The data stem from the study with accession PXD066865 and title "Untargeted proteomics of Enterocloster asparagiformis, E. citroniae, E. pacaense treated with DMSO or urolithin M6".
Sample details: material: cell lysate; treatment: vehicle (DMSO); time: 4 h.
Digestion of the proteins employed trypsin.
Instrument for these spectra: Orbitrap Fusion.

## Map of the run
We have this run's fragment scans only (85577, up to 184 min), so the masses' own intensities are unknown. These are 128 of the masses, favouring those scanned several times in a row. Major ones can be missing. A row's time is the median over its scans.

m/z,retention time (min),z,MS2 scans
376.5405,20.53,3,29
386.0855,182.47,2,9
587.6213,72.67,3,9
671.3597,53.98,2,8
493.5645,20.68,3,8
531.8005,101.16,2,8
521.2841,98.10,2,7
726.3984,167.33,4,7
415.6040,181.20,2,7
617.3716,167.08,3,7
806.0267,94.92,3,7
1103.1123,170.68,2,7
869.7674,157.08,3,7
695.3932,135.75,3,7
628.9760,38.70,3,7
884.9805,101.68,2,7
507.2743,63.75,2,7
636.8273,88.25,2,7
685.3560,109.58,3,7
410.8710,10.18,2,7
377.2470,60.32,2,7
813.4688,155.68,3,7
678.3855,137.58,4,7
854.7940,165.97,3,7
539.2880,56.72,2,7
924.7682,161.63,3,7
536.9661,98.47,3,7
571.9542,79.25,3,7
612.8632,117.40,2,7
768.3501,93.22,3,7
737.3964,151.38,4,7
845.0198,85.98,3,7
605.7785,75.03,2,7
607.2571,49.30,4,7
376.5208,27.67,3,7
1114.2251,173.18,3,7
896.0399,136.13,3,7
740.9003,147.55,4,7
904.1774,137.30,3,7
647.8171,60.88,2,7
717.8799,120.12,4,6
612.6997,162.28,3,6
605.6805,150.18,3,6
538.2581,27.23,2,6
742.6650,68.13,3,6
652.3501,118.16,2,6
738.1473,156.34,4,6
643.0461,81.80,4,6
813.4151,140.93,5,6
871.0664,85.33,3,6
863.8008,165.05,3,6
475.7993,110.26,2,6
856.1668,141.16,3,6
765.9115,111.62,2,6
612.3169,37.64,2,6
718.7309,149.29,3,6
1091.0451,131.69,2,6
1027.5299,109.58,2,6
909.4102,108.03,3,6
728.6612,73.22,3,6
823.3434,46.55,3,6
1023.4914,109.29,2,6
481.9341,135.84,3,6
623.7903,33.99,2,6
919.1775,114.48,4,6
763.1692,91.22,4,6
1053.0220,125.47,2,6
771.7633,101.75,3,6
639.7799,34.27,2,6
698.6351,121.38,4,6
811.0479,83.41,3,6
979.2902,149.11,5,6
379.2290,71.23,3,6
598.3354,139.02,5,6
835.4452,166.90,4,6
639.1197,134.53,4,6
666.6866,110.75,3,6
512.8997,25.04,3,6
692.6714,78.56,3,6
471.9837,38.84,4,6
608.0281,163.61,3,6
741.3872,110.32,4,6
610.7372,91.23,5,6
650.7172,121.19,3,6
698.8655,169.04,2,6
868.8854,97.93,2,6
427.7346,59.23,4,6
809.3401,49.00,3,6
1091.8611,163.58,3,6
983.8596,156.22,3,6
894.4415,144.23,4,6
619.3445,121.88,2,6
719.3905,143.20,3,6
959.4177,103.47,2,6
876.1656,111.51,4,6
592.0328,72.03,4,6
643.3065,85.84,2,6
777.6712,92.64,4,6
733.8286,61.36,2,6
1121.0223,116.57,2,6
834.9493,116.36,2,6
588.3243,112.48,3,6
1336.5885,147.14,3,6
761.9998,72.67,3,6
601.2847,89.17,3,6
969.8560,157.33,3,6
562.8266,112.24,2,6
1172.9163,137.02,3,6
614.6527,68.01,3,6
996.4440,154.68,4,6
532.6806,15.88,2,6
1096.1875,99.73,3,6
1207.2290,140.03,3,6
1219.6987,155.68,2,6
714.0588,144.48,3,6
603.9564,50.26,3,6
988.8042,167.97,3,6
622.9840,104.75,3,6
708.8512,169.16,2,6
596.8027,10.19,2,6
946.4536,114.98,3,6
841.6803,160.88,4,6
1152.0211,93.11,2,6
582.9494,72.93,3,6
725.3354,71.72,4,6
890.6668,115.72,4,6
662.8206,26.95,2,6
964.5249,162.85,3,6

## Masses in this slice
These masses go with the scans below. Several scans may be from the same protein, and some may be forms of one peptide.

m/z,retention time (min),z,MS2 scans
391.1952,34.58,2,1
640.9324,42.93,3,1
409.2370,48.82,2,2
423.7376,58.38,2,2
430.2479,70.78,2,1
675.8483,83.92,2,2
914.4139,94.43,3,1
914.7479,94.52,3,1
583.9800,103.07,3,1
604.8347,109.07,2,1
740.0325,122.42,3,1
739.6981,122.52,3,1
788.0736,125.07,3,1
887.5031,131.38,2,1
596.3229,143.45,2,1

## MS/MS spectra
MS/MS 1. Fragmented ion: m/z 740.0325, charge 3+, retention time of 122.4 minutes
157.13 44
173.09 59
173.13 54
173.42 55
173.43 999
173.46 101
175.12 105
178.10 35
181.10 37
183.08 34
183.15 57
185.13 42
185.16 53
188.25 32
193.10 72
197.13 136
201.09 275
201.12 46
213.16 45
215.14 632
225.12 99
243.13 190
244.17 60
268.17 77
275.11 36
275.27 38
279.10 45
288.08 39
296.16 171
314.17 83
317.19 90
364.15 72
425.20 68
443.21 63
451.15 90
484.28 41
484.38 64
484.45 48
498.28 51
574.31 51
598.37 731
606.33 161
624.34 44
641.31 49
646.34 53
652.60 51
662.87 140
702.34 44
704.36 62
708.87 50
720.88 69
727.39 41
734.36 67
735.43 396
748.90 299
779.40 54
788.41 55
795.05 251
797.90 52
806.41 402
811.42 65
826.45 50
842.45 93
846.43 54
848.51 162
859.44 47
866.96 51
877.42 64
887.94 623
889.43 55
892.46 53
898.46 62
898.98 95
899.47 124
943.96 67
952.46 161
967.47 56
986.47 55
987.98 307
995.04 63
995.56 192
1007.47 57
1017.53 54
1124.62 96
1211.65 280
Possible sequences:
1. EIAEYDGDISEFLHPAIAAR selected as M+1 (confidence 99%)
Marked peaks: 157.13 (int IA-CO), 173.09 (int AE-CO), 173.13 (int IS-CO), 175.12 (y1), 183.08 (int AE-H2O), 185.13 (int IA), 201.09 (int AE), 201.12 (int IS), 215.14 (a2), 225.12 (b2-H2O), 243.13 (b2), 279.10 (int YD), 288.08 (int DGD), 296.16 (b3-H2O), 314.17 (b3), 317.19 (y3), 364.15 (int AEY), 425.20 (b4-H2O), 443.21 (b4), 451.15 (int YDGD), 598.37 (y6), 606.33 (y11++), 662.87 (y12++), 735.43 (y7), 748.90 (y14++), 797.90 (y15-NH3++), 806.41 (y15++), 848.51 (y8), 887.94 (y16++), 943.96 (y17-NH3++), 952.46 (y17++), 986.47 (b18++), 987.98 (y18++), 1124.62 (y10), 1211.65 (y11)

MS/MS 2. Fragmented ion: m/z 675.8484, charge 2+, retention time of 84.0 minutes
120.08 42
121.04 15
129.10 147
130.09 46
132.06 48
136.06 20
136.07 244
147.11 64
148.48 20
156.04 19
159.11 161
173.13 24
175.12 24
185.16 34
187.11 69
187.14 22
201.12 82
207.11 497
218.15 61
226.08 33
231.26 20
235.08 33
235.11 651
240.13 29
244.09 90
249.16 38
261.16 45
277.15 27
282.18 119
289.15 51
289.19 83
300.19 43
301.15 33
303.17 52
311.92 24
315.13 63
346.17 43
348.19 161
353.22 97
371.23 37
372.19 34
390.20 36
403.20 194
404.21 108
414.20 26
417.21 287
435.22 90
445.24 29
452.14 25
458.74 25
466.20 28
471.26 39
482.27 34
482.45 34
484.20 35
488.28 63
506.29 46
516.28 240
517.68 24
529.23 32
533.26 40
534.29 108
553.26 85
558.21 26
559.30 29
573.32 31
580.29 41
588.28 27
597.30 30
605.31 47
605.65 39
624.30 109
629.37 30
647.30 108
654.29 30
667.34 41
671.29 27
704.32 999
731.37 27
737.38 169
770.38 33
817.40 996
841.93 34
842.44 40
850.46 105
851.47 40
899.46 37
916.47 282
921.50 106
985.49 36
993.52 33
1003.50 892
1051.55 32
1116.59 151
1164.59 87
Possible sequences:
1. AYISVLGNEDAAK (confidence 99%)
Marked peaks: 129.10 (y1-H2O), 130.09 (y1-NH3), 136.07 (imm Y), 147.11 (y1), 201.12 (y2-NH3), 207.11 (a2), 218.15 (y2), 226.08 (int NE-H2O), 235.11 (b2), 244.09 (int NE), 249.16 (int YI-CO), 277.15 (int YI), 282.18 (int ISV-H2O), 289.19 (y3), 300.19 (int ISV), 348.19 (b3), 404.21 (y4), 417.21 (b4-H2O), 435.22 (b4), 458.74 (y9++), 506.29 (a5), 516.28 (b5-H2O), 533.26 (y5), 534.29 (b5), 629.37 (b6-H2O), 647.30 (y6), 704.32 (y7), 817.40 (y8), 899.46 (y9-NH3), 916.47 (y9), 985.49 (y10-H2O), 1003.50 (y10), 1116.59 (y11)
Probably co-isolated: SVNEAILAYENK (2+, m/z 675.85): 187.11 (b2), 261.16 (y2), 301.15 (b3), 390.20 (y3), 553.26 (y4), 624.30 (y5), 737.38 (y6), 850.46 (y7), 921.50 (y8), 1164.59 (y10)

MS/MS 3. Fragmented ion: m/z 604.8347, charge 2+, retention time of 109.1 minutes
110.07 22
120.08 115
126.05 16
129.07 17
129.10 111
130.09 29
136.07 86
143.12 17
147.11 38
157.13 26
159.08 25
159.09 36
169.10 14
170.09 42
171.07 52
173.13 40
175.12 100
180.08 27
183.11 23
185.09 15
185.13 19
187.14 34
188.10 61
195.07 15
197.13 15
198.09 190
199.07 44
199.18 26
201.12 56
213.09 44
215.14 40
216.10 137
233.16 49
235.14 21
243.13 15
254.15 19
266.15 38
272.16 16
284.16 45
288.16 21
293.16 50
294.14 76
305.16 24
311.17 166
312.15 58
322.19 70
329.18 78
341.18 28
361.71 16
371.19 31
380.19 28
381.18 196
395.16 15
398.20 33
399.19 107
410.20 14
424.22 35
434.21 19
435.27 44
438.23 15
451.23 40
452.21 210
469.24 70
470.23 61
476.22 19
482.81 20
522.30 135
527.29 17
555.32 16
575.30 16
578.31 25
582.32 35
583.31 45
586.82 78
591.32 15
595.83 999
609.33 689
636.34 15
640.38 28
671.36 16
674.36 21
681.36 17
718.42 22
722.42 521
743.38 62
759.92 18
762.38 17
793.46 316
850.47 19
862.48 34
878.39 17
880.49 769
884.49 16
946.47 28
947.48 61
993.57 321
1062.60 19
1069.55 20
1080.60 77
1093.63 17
Possible sequences:
1. QSISAISSIFR (confidence 99%)
Marked peaks: 120.08 (imm F), 157.13 (int AI-CO), 159.08 (int SA), 173.13 (int SI-CO), 175.12 (y1), 183.11 (int SI-H2O), 185.13 (int AI), 188.10 (a2), 198.09 (b2-H2O), 199.07 (b2-NH3), 201.12 (int SI), 216.10 (b2), 254.15 (int ISA-H2O), 272.16 (int ISA), 288.16 (int SIS), 305.16 (y2-NH3), 311.17 (b3-H2O), 312.15 (b3-NH3), 322.19 (y2), 329.18 (b3), 361.71 (y6++), 398.20 (b4-H2O), 399.19 (b4-NH3), 435.27 (y3), 469.24 (b5-H2O), 470.23 (b5-NH3), 522.30 (y4), 582.32 (b6-H2O), 583.31 (b6-NH3), 591.32 (y5-H2O), 595.83 (precursor-H2O++), 609.33 (y5), 722.42 (y6), 793.46 (y7), 862.48 (y8-H2O), 880.49 (y8), 993.57 (y9), 1062.60 (y10-H2O), 1080.60 (y10)

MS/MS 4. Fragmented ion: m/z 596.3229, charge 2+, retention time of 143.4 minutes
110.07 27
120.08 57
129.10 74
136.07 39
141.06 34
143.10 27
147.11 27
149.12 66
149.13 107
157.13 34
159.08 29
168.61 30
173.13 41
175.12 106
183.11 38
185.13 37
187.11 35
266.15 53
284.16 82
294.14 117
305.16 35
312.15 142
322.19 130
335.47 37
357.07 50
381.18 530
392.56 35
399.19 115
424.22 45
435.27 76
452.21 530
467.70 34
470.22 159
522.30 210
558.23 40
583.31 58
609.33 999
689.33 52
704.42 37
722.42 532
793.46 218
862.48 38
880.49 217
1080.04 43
Relative to scan 3, this peptide measures about 17.02 Da lighter. The peaks in common include that scan's y1, y2, y3, y4, y5, y6, y7 and y8. Moved by the same mass: that scan's b3 to 312.15.
Possible sequences:
1. (pyro)-QSISAISSIFR (confidence 99%)
Marked peaks: 120.08 (imm F), 141.06 (int SA-H2O), 157.13 (int AI-CO), 159.08 (int SA), 175.12 (y1), 185.13 (int AI), 284.16 (a3), 294.14 (b3-H2O), 305.16 (y2-NH3), 312.15 (b3), 322.19 (y2), 381.18 (b4-H2O), 399.19 (b4), 435.27 (y3), 452.21 (b5-H2O), 470.22 (b5), 522.30 (y4), 583.31 (b6), 609.33 (y5), 722.42 (y6), 793.46 (y7), 862.48 (y8-H2O), 880.49 (y8)

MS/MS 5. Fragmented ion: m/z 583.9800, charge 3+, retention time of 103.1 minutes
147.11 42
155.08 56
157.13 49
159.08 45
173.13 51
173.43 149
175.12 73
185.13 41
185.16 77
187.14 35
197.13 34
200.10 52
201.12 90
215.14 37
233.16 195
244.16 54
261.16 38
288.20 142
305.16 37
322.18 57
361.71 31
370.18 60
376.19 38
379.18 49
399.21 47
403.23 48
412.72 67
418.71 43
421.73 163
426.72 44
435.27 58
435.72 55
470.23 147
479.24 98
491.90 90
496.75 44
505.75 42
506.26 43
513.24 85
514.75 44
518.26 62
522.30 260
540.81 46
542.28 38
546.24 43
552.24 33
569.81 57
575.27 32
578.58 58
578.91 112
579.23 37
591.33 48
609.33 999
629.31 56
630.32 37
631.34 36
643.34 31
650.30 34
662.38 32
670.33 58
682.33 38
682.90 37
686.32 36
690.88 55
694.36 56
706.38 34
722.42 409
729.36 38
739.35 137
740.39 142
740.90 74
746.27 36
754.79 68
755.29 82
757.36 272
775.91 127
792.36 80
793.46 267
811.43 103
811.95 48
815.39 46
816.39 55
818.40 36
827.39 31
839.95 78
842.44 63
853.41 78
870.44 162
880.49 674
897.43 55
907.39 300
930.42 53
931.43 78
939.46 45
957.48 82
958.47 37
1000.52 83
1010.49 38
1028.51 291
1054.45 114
Relative to scan 3, this peptide measures about 541.26 Da heavier. The peaks in common include that scan's y2, y3, y4, y5, y6, y6++, y7 and y8. Moved by the same mass: that scan's b2 to 757.36 (b8 here), b3 to 870.44 (b9 here).
Possible sequences:
1. AGAADRQSISAISSIFR (confidence 99%)
Marked peaks: 157.13 (int AI-CO), 159.08 (int SA), 173.13 (int SI-CO), 175.12 (y1), 185.13 (int AI), 200.10 (b3), 201.12 (int SI), 233.16 (int IF-CO), 261.16 (int IF), 305.16 (y2-NH3), 322.18 (y2), 361.71 (y6++), 370.18 (b8-H2O++), 379.18 (b8++), 426.72 (b9-H2O++), 435.27 (y3), 435.72 (b9++), 470.23 (b10-H2O++), 479.24 (b10++), 505.75 (b11-H2O++), 514.75 (b11++), 522.30 (y4), 540.81 (y10++), 542.28 (b6), 591.33 (y5-H2O), 609.33 (y5), 670.33 (b7), 682.90 (y12++), 722.42 (y6), 729.36 (a8), 739.35 (b8-H2O), 740.39 (y13++), 757.36 (b8), 775.91 (y14++), 793.46 (y7), 811.43 (y15++), 839.95 (y16++), 842.44 (a9), 853.41 (b9-NH3), 870.44 (b9), 880.49 (y8), 939.46 (b10-H2O), 957.48 (b10), 1010.49 (b11-H2O), 1028.51 (b11)

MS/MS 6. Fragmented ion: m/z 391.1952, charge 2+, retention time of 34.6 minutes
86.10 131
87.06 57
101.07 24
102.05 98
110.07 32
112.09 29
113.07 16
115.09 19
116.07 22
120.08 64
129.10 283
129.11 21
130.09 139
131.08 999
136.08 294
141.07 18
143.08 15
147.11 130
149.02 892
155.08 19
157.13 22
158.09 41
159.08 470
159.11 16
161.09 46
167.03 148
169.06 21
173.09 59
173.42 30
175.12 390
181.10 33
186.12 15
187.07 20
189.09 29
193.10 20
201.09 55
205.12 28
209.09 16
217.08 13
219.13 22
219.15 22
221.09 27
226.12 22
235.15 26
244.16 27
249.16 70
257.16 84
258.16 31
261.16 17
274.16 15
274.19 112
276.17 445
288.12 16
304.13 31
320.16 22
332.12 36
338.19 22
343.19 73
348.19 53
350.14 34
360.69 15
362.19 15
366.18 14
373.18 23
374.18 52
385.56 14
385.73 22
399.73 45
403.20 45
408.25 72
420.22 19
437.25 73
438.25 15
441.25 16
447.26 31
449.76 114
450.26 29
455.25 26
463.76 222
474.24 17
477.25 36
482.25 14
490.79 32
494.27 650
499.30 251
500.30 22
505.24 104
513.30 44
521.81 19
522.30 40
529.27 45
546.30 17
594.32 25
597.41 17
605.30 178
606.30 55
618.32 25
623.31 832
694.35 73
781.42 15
Possible sequences:
1. SAEGYVR (confidence 95%)
Marked peaks: 102.05 (imm E), 112.09 (imm R-NH3), 129.11 (imm R), 131.08 (a2), 136.08 (imm Y), 141.07 (b2-H2O), 158.09 (y1-NH3), 159.08 (b2), 169.06 (int EG-H2O), 173.09 (int AE-CO), 175.12 (y1), 187.07 (int EG), 193.10 (int GY-CO), 201.09 (int AE), 221.09 (int GY), 257.16 (y2-NH3), 274.19 (y2), 288.12 (b3), 320.16 (int GYV), 332.12 (int EGY-H2O), 350.14 (int EGY), 420.22 (y3-NH3), 437.25 (y3), 477.25 (y4-NH3), 494.27 (y4), 605.30 (y5-H2O), 623.31 (y5), 694.35 (y6)

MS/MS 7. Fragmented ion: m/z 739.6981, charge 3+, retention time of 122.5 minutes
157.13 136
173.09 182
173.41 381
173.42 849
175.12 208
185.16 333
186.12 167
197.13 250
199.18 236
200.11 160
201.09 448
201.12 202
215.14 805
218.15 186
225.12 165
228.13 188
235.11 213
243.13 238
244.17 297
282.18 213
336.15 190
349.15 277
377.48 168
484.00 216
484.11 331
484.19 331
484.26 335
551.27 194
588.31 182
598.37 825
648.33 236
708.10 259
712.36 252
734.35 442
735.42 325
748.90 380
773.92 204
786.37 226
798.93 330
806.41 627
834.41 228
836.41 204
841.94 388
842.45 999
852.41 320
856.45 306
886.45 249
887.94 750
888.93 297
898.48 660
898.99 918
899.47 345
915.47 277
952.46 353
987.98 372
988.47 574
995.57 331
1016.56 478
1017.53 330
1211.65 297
Possible sequences:
1. EIAEYDGDISEFLHPAIAAR (confidence 99%)
Marked peaks: 175.12 (y1), 215.14 (a2), 225.12 (b2-H2O), 243.13 (b2), 598.37 (y6), 735.42 (y7), 748.90 (y14++), 806.41 (y15++), 887.94 (y16++), 952.46 (y17++), 987.98 (y18++), 995.57 (y9), 1211.65 (y11)

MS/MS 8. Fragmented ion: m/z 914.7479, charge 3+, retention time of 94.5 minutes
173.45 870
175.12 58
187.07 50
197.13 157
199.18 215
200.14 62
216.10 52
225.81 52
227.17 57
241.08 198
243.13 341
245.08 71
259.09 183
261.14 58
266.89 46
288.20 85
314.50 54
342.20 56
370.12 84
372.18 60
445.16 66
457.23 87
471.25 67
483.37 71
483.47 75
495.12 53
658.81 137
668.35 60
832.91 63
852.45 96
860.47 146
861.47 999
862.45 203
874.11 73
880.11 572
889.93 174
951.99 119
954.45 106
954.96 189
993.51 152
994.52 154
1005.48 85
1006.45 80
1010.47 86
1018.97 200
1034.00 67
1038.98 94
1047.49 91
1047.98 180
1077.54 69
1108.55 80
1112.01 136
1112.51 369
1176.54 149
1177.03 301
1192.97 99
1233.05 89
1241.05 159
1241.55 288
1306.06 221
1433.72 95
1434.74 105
Possible sequences:
1. LIDEVTKDLHQGEGQDEEGEEEEI selected as M+1 (confidence 90%)
Marked peaks: 199.18 (a2), 227.17 (b2), 243.13 (y2-H2O), 261.14 (y2), 342.20 (b3), 372.18 (y3-H2O), 445.16 (int EEGE), 457.23 (int IDEV), 471.25 (b4), 889.93 (b16++), 954.45 (b17++), 954.96 (b17++ 13C), 1010.47 (b18-NH3++), 1018.97 (b18++), 1038.98 (b19-NH3++), 1047.49 (b19++), 1047.98 (b19++ 13C), 1112.01 (b20++), 1112.51 (b20++ 13C), 1176.54 (b21++), 1241.05 (b22++), 1241.55 (b22++ 13C), 1306.06 (y23-NH3++)

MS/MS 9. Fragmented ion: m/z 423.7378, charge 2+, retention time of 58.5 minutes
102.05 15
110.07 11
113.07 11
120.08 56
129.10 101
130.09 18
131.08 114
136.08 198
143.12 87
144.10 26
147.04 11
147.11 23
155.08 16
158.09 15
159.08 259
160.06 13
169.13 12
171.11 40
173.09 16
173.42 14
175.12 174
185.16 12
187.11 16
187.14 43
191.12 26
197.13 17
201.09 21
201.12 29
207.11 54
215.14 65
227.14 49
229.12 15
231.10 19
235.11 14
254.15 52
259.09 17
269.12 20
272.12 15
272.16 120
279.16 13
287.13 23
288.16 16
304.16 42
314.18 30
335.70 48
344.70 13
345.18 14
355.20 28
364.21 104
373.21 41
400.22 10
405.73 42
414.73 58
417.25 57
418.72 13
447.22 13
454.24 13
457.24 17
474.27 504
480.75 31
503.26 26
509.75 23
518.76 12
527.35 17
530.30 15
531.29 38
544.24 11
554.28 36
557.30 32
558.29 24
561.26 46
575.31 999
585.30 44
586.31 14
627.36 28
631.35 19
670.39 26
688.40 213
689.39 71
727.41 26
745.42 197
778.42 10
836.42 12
Possible sequences:
1. TGLTGLER (confidence 99%)
Marked peaks: 102.05 (imm E), 131.08 (a2), 143.12 (int GL-CO), 158.09 (y1-NH3), 159.08 (b2), 171.11 (int GL), 175.12 (y1), 187.14 (int LT-CO), 197.13 (int LT-H2O), 215.14 (int LT), 254.15 (b3-H2O), 272.16 (b3), 279.16 (y5-H2O++), 287.13 (y2-NH3), 288.16 (y5++), 304.16 (y2), 335.70 (y6-H2O++), 344.70 (y6++), 355.20 (b4-H2O), 364.21 (y7-H2O++), 373.21 (b4), 400.22 (y3-NH3), 414.73 (precursor-H2O++), 417.25 (y3), 457.24 (y4-NH3), 474.27 (y4), 557.30 (y5-H2O), 558.29 (y5-NH3), 575.31 (y5), 670.39 (y6-H2O), 688.40 (y6), 727.41 (y7-H2O), 745.42 (y7)

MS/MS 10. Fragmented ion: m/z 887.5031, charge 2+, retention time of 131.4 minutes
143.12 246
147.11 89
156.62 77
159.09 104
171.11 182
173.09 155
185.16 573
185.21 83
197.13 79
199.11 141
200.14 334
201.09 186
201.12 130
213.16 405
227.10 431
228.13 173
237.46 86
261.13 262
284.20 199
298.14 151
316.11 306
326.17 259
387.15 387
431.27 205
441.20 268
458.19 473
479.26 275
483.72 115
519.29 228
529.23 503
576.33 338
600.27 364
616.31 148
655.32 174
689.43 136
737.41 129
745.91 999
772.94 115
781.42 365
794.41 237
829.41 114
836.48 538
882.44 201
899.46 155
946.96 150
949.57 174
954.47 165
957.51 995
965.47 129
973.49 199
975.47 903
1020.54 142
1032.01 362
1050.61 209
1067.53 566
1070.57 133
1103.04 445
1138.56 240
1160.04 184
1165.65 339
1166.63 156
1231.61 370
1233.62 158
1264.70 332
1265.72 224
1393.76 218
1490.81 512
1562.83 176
Possible sequences:
1. VIAPEVDTIFLTTNLK (confidence 99%)
Marked peaks: 147.11 (y1), 185.16 (a2), 213.16 (b2), 284.20 (b3), 298.14 (int APE), 326.17 (int PEV), 441.20 (int PEVD), 576.33 (y5), 655.32 (int PEVDTI), 689.43 (y6), 737.41 (y13-NH3++), 745.91 (y13++), 781.42 (y14++), 836.48 (y7), 949.57 (y8), 1050.61 (y9), 1165.65 (y10), 1264.70 (y11), 1393.76 (y12), 1490.81 (y13)

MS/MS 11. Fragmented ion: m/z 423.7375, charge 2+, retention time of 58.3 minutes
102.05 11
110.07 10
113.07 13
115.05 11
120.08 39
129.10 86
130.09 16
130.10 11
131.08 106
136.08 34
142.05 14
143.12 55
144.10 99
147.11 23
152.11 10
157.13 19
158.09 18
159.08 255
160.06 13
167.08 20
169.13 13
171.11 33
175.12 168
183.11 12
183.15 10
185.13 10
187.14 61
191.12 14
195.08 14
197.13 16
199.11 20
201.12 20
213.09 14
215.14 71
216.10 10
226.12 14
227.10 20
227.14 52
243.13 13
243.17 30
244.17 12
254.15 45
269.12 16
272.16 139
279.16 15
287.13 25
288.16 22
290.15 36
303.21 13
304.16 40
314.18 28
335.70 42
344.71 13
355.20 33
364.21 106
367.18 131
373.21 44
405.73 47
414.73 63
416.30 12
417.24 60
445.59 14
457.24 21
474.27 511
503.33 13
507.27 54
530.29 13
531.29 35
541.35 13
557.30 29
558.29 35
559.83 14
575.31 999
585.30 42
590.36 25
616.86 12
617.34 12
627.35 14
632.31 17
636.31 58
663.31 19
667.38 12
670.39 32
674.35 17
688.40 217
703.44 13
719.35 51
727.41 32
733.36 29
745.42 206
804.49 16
The same precursor as scan 9 and at about the same time. Shared peaks include scan 9's y2, y3, y4, y5, y5++, y6, y6++ and y7.
Possible sequences:
1. TGLTGLER (confidence 99%)
Marked peaks: 102.05 (imm E), 131.08 (a2), 143.12 (int GL-CO), 158.09 (y1-NH3), 159.08 (b2), 171.11 (int GL), 175.12 (y1), 187.14 (int LT-CO), 197.13 (int LT-H2O), 215.14 (int LT), 243.13 (int LE), 244.17 (a3), 254.15 (b3-H2O), 272.16 (b3), 279.16 (y5-H2O++), 287.13 (y2-NH3), 288.16 (y5++), 304.16 (y2), 335.70 (y6-H2O++), 344.71 (y6++), 355.20 (b4-H2O), 364.21 (y7-H2O++), 373.21 (b4), 414.73 (precursor-H2O++), 417.24 (y3), 457.24 (y4-NH3), 474.27 (y4), 557.30 (y5-H2O), 558.29 (y5-NH3), 575.31 (y5), 670.39 (y6-H2O), 688.40 (y6), 727.41 (y7-H2O), 745.42 (y7)

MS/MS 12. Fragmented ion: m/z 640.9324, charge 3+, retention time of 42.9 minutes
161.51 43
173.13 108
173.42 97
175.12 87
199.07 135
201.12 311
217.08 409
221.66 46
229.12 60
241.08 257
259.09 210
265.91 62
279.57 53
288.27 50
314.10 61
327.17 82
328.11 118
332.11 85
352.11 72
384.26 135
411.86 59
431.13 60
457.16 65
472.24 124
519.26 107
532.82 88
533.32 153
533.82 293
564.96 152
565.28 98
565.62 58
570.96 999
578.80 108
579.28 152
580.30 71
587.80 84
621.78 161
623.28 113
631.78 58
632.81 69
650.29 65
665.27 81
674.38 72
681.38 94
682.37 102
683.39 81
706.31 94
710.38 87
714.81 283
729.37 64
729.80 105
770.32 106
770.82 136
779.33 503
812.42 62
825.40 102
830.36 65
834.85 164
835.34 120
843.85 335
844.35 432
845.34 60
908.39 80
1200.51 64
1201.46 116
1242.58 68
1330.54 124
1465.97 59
Possible sequences:
1. DLKDKEGPDEDGEEEES (confidence 99%)
Marked peaks: 201.12 (a2), 217.08 (y2-H2O), 229.12 (b2), 457.16 (int PDED), 472.24 (b4), 621.78 (b11++), 650.29 (b12++), 706.31 (b13-NH3++), 714.81 (b13++), 729.37 (b6), 770.32 (b14-H2O++), 770.82 (b14-NH3++), 779.33 (b14++), 834.85 (b15-H2O++), 835.34 (b15-NH3++), 843.85 (b15++), 844.35 (b15++ 13C), 908.39 (b16++)

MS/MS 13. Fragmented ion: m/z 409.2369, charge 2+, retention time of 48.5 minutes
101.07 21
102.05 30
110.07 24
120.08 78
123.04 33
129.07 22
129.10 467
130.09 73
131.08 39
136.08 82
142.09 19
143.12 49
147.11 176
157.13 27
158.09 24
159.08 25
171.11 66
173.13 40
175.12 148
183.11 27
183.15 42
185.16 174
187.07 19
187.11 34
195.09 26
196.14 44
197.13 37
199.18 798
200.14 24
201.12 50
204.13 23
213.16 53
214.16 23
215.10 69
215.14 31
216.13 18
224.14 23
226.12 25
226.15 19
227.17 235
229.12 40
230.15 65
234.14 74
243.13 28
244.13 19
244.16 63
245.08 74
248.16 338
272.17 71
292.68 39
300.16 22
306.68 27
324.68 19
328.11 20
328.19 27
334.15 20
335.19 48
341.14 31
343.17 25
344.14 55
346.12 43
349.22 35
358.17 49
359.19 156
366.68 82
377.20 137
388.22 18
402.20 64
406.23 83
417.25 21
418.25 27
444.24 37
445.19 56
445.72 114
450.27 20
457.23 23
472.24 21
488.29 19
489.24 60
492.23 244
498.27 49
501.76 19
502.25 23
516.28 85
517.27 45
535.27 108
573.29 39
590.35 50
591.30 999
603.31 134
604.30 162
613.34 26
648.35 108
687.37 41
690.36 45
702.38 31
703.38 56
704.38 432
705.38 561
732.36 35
Possible sequences: none found

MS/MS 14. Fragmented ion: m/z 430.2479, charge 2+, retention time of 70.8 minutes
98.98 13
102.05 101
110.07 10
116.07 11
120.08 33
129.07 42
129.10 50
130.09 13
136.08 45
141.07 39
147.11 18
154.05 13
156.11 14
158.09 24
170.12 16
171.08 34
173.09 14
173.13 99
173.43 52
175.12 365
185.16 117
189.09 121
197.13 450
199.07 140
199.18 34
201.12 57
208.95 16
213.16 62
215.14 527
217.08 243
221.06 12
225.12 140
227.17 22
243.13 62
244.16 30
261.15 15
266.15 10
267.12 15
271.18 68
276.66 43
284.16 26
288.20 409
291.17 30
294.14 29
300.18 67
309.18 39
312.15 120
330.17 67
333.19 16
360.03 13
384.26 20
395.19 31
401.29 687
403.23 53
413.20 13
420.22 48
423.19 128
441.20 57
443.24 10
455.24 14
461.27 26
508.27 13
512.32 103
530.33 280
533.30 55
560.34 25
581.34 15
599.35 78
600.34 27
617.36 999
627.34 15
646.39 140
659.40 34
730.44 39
Possible sequences:
1. ELSEIIR (confidence 99%)
Marked peaks: 102.05 (a1), 158.09 (y1-NH3), 173.13 (int LS-CO), 175.12 (y1), 189.09 (int SE-CO), 199.07 (int SE-H2O), 199.18 (int II-CO), 201.12 (int LS), 215.14 (a2), 217.08 (int SE), 225.12 (b2-H2O), 227.17 (int II), 243.13 (b2), 271.18 (y2-NH3), 288.20 (y2), 300.18 (y5-H2O++), 309.18 (y5++), 312.15 (b3-H2O), 330.17 (b3), 384.26 (y3-NH3), 401.29 (y3), 441.20 (b4-H2O), 512.32 (y4-H2O), 530.33 (y4), 599.35 (y5-H2O), 617.36 (y5), 730.44 (y6)

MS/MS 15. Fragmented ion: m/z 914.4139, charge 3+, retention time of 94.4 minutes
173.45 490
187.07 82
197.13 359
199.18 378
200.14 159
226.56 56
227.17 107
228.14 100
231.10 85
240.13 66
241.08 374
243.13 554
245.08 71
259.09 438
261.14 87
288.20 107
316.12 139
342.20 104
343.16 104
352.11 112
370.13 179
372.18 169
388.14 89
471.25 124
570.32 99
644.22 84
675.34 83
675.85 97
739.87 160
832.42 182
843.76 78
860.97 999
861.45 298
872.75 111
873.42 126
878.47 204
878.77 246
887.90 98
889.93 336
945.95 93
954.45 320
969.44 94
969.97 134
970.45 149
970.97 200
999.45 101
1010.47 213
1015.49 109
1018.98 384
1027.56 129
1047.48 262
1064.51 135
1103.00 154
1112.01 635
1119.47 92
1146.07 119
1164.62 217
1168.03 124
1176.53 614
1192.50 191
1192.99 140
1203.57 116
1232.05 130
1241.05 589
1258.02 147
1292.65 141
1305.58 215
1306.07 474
Possible sequences:
1. LIDEVTKDLHQGEGQDEEGEEEEI (confidence 99%)
Marked peaks: 187.07 (int GE), 199.18 (a2), 227.17 (b2), 231.10 (int EE-CO), 241.08 (int EE-H2O), 243.13 (y2-H2O), 245.08 (int DE), 259.09 (int EE), 261.14 (y2), 316.12 (int EEG), 342.20 (b3), 370.13 (int EEE-H2O), 372.18 (y3-H2O), 388.14 (int EEE), 471.25 (b4), 570.32 (b5), 739.87 (b13++), 832.42 (b15++), 889.93 (b16++), 945.95 (b17-NH3++), 954.45 (b17++), 1010.47 (b18-NH3++), 1018.98 (b18++), 1027.56 (b9), 1047.48 (b19++), 1103.00 (b20-H2O++), 1112.01 (b20++), 1164.62 (b10), 1168.03 (b21-NH3++), 1176.53 (b21++), 1232.05 (b22-H2O++), 1241.05 (b22++), 1258.02 (y22++), 1305.58 (b23++), 1306.07 (y23-NH3++)

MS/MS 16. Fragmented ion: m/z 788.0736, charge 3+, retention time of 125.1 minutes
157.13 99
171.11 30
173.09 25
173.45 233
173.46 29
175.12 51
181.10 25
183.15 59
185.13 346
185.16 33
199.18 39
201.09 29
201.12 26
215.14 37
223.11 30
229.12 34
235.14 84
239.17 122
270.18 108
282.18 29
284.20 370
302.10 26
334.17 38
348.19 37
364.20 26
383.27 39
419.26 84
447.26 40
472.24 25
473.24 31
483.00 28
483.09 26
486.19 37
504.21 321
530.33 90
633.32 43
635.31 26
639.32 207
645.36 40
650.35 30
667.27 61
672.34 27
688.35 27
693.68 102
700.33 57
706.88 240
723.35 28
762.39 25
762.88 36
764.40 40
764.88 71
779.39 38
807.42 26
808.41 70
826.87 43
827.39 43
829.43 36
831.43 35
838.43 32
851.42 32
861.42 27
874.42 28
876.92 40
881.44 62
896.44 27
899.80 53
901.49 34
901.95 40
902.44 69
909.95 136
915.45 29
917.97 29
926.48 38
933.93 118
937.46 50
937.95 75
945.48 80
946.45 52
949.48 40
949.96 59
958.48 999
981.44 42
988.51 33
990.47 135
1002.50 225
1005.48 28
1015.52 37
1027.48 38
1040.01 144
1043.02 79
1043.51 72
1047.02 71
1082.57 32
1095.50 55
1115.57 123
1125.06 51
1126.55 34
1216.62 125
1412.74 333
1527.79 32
Possible sequences:
1. IAVYPGSFDPVTLGHYDIIER (confidence 99%)
Marked peaks: 157.13 (a2), 171.11 (int AV), 175.12 (y1), 185.13 (b2), 201.12 (int VT), 215.14 (int TL), 229.12 (int DI), 284.20 (b3), 334.17 (int AVY), 419.26 (a4), 447.26 (b4), 473.24 (y7++), 504.21 (int PGSFD), 530.33 (y4), 645.36 (y5), 693.68 (y18+++), 706.88 (y12++), 764.40 (y13++), 808.41 (y6), 881.44 (y15++), 909.95 (y16++), 945.48 (y7), 949.48 (y17-H2O++), 949.96 (y17-NH3++), 958.48 (y17++), 1002.50 (y8), 1040.01 (y18++), 1115.57 (y9), 1125.06 (y20++), 1216.62 (y10), 1412.74 (y12), 1527.79 (y13)

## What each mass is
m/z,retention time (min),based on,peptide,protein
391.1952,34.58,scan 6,SAEGYVR,rbfA
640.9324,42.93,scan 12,DLKDKEGPDEDGEEEES,a variant or close relative of rbfA
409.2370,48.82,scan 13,unassigned,-
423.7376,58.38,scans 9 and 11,TGLTGLER,ilvN
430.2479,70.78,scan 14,ELSEIIR,rbfA
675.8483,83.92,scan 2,AYISVLGNEDAAK,rbfA
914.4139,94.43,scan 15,LIDEVTKDLHQGEGQDEEGEEEEI,rbfA
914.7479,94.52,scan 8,LIDEVTKDLHQGEGQDEEGEEEEI selected as M+1,rbfA
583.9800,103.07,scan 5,AGAADRQSISAISSIFR,ilvN
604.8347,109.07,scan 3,QSISAISSIFR,ilvN
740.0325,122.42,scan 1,EIAEYDGDISEFLHPAIAAR selected as M+1,coaD
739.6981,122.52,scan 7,EIAEYDGDISEFLHPAIAAR,coaD
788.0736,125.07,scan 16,IAVYPGSFDPVTLGHYDIIER,coaD
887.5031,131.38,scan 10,VIAPEVDTIFLTTNLK,coaD
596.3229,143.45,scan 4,(pyro)-QSISAISSIFR,ilvN

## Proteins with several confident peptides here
- Scans 1, 7, 10 and 16: 3 peptides of Phosphopantetheine adenylyltransferase (coaD, A0ABV1DB47, Enterocloster hominis). These scans cover residues 3-23, 107-122 and 133-152 of its 161 residues.
- Scans 2, 6, 8, 12, 14 and 15: 5 peptides of Ribosome-binding factor A (rbfA, A0A3E2VDP2, Enterocloster citroniae) or of its close relatives.
- Scans 3, 4, 5, 9 and 11: 3 peptides of Acetolactate synthase small subunit (ilvN, C0D3T8, [Clostridium] asparagiforme). These scans cover residues 97-113 and 153-160 of its 169 residues.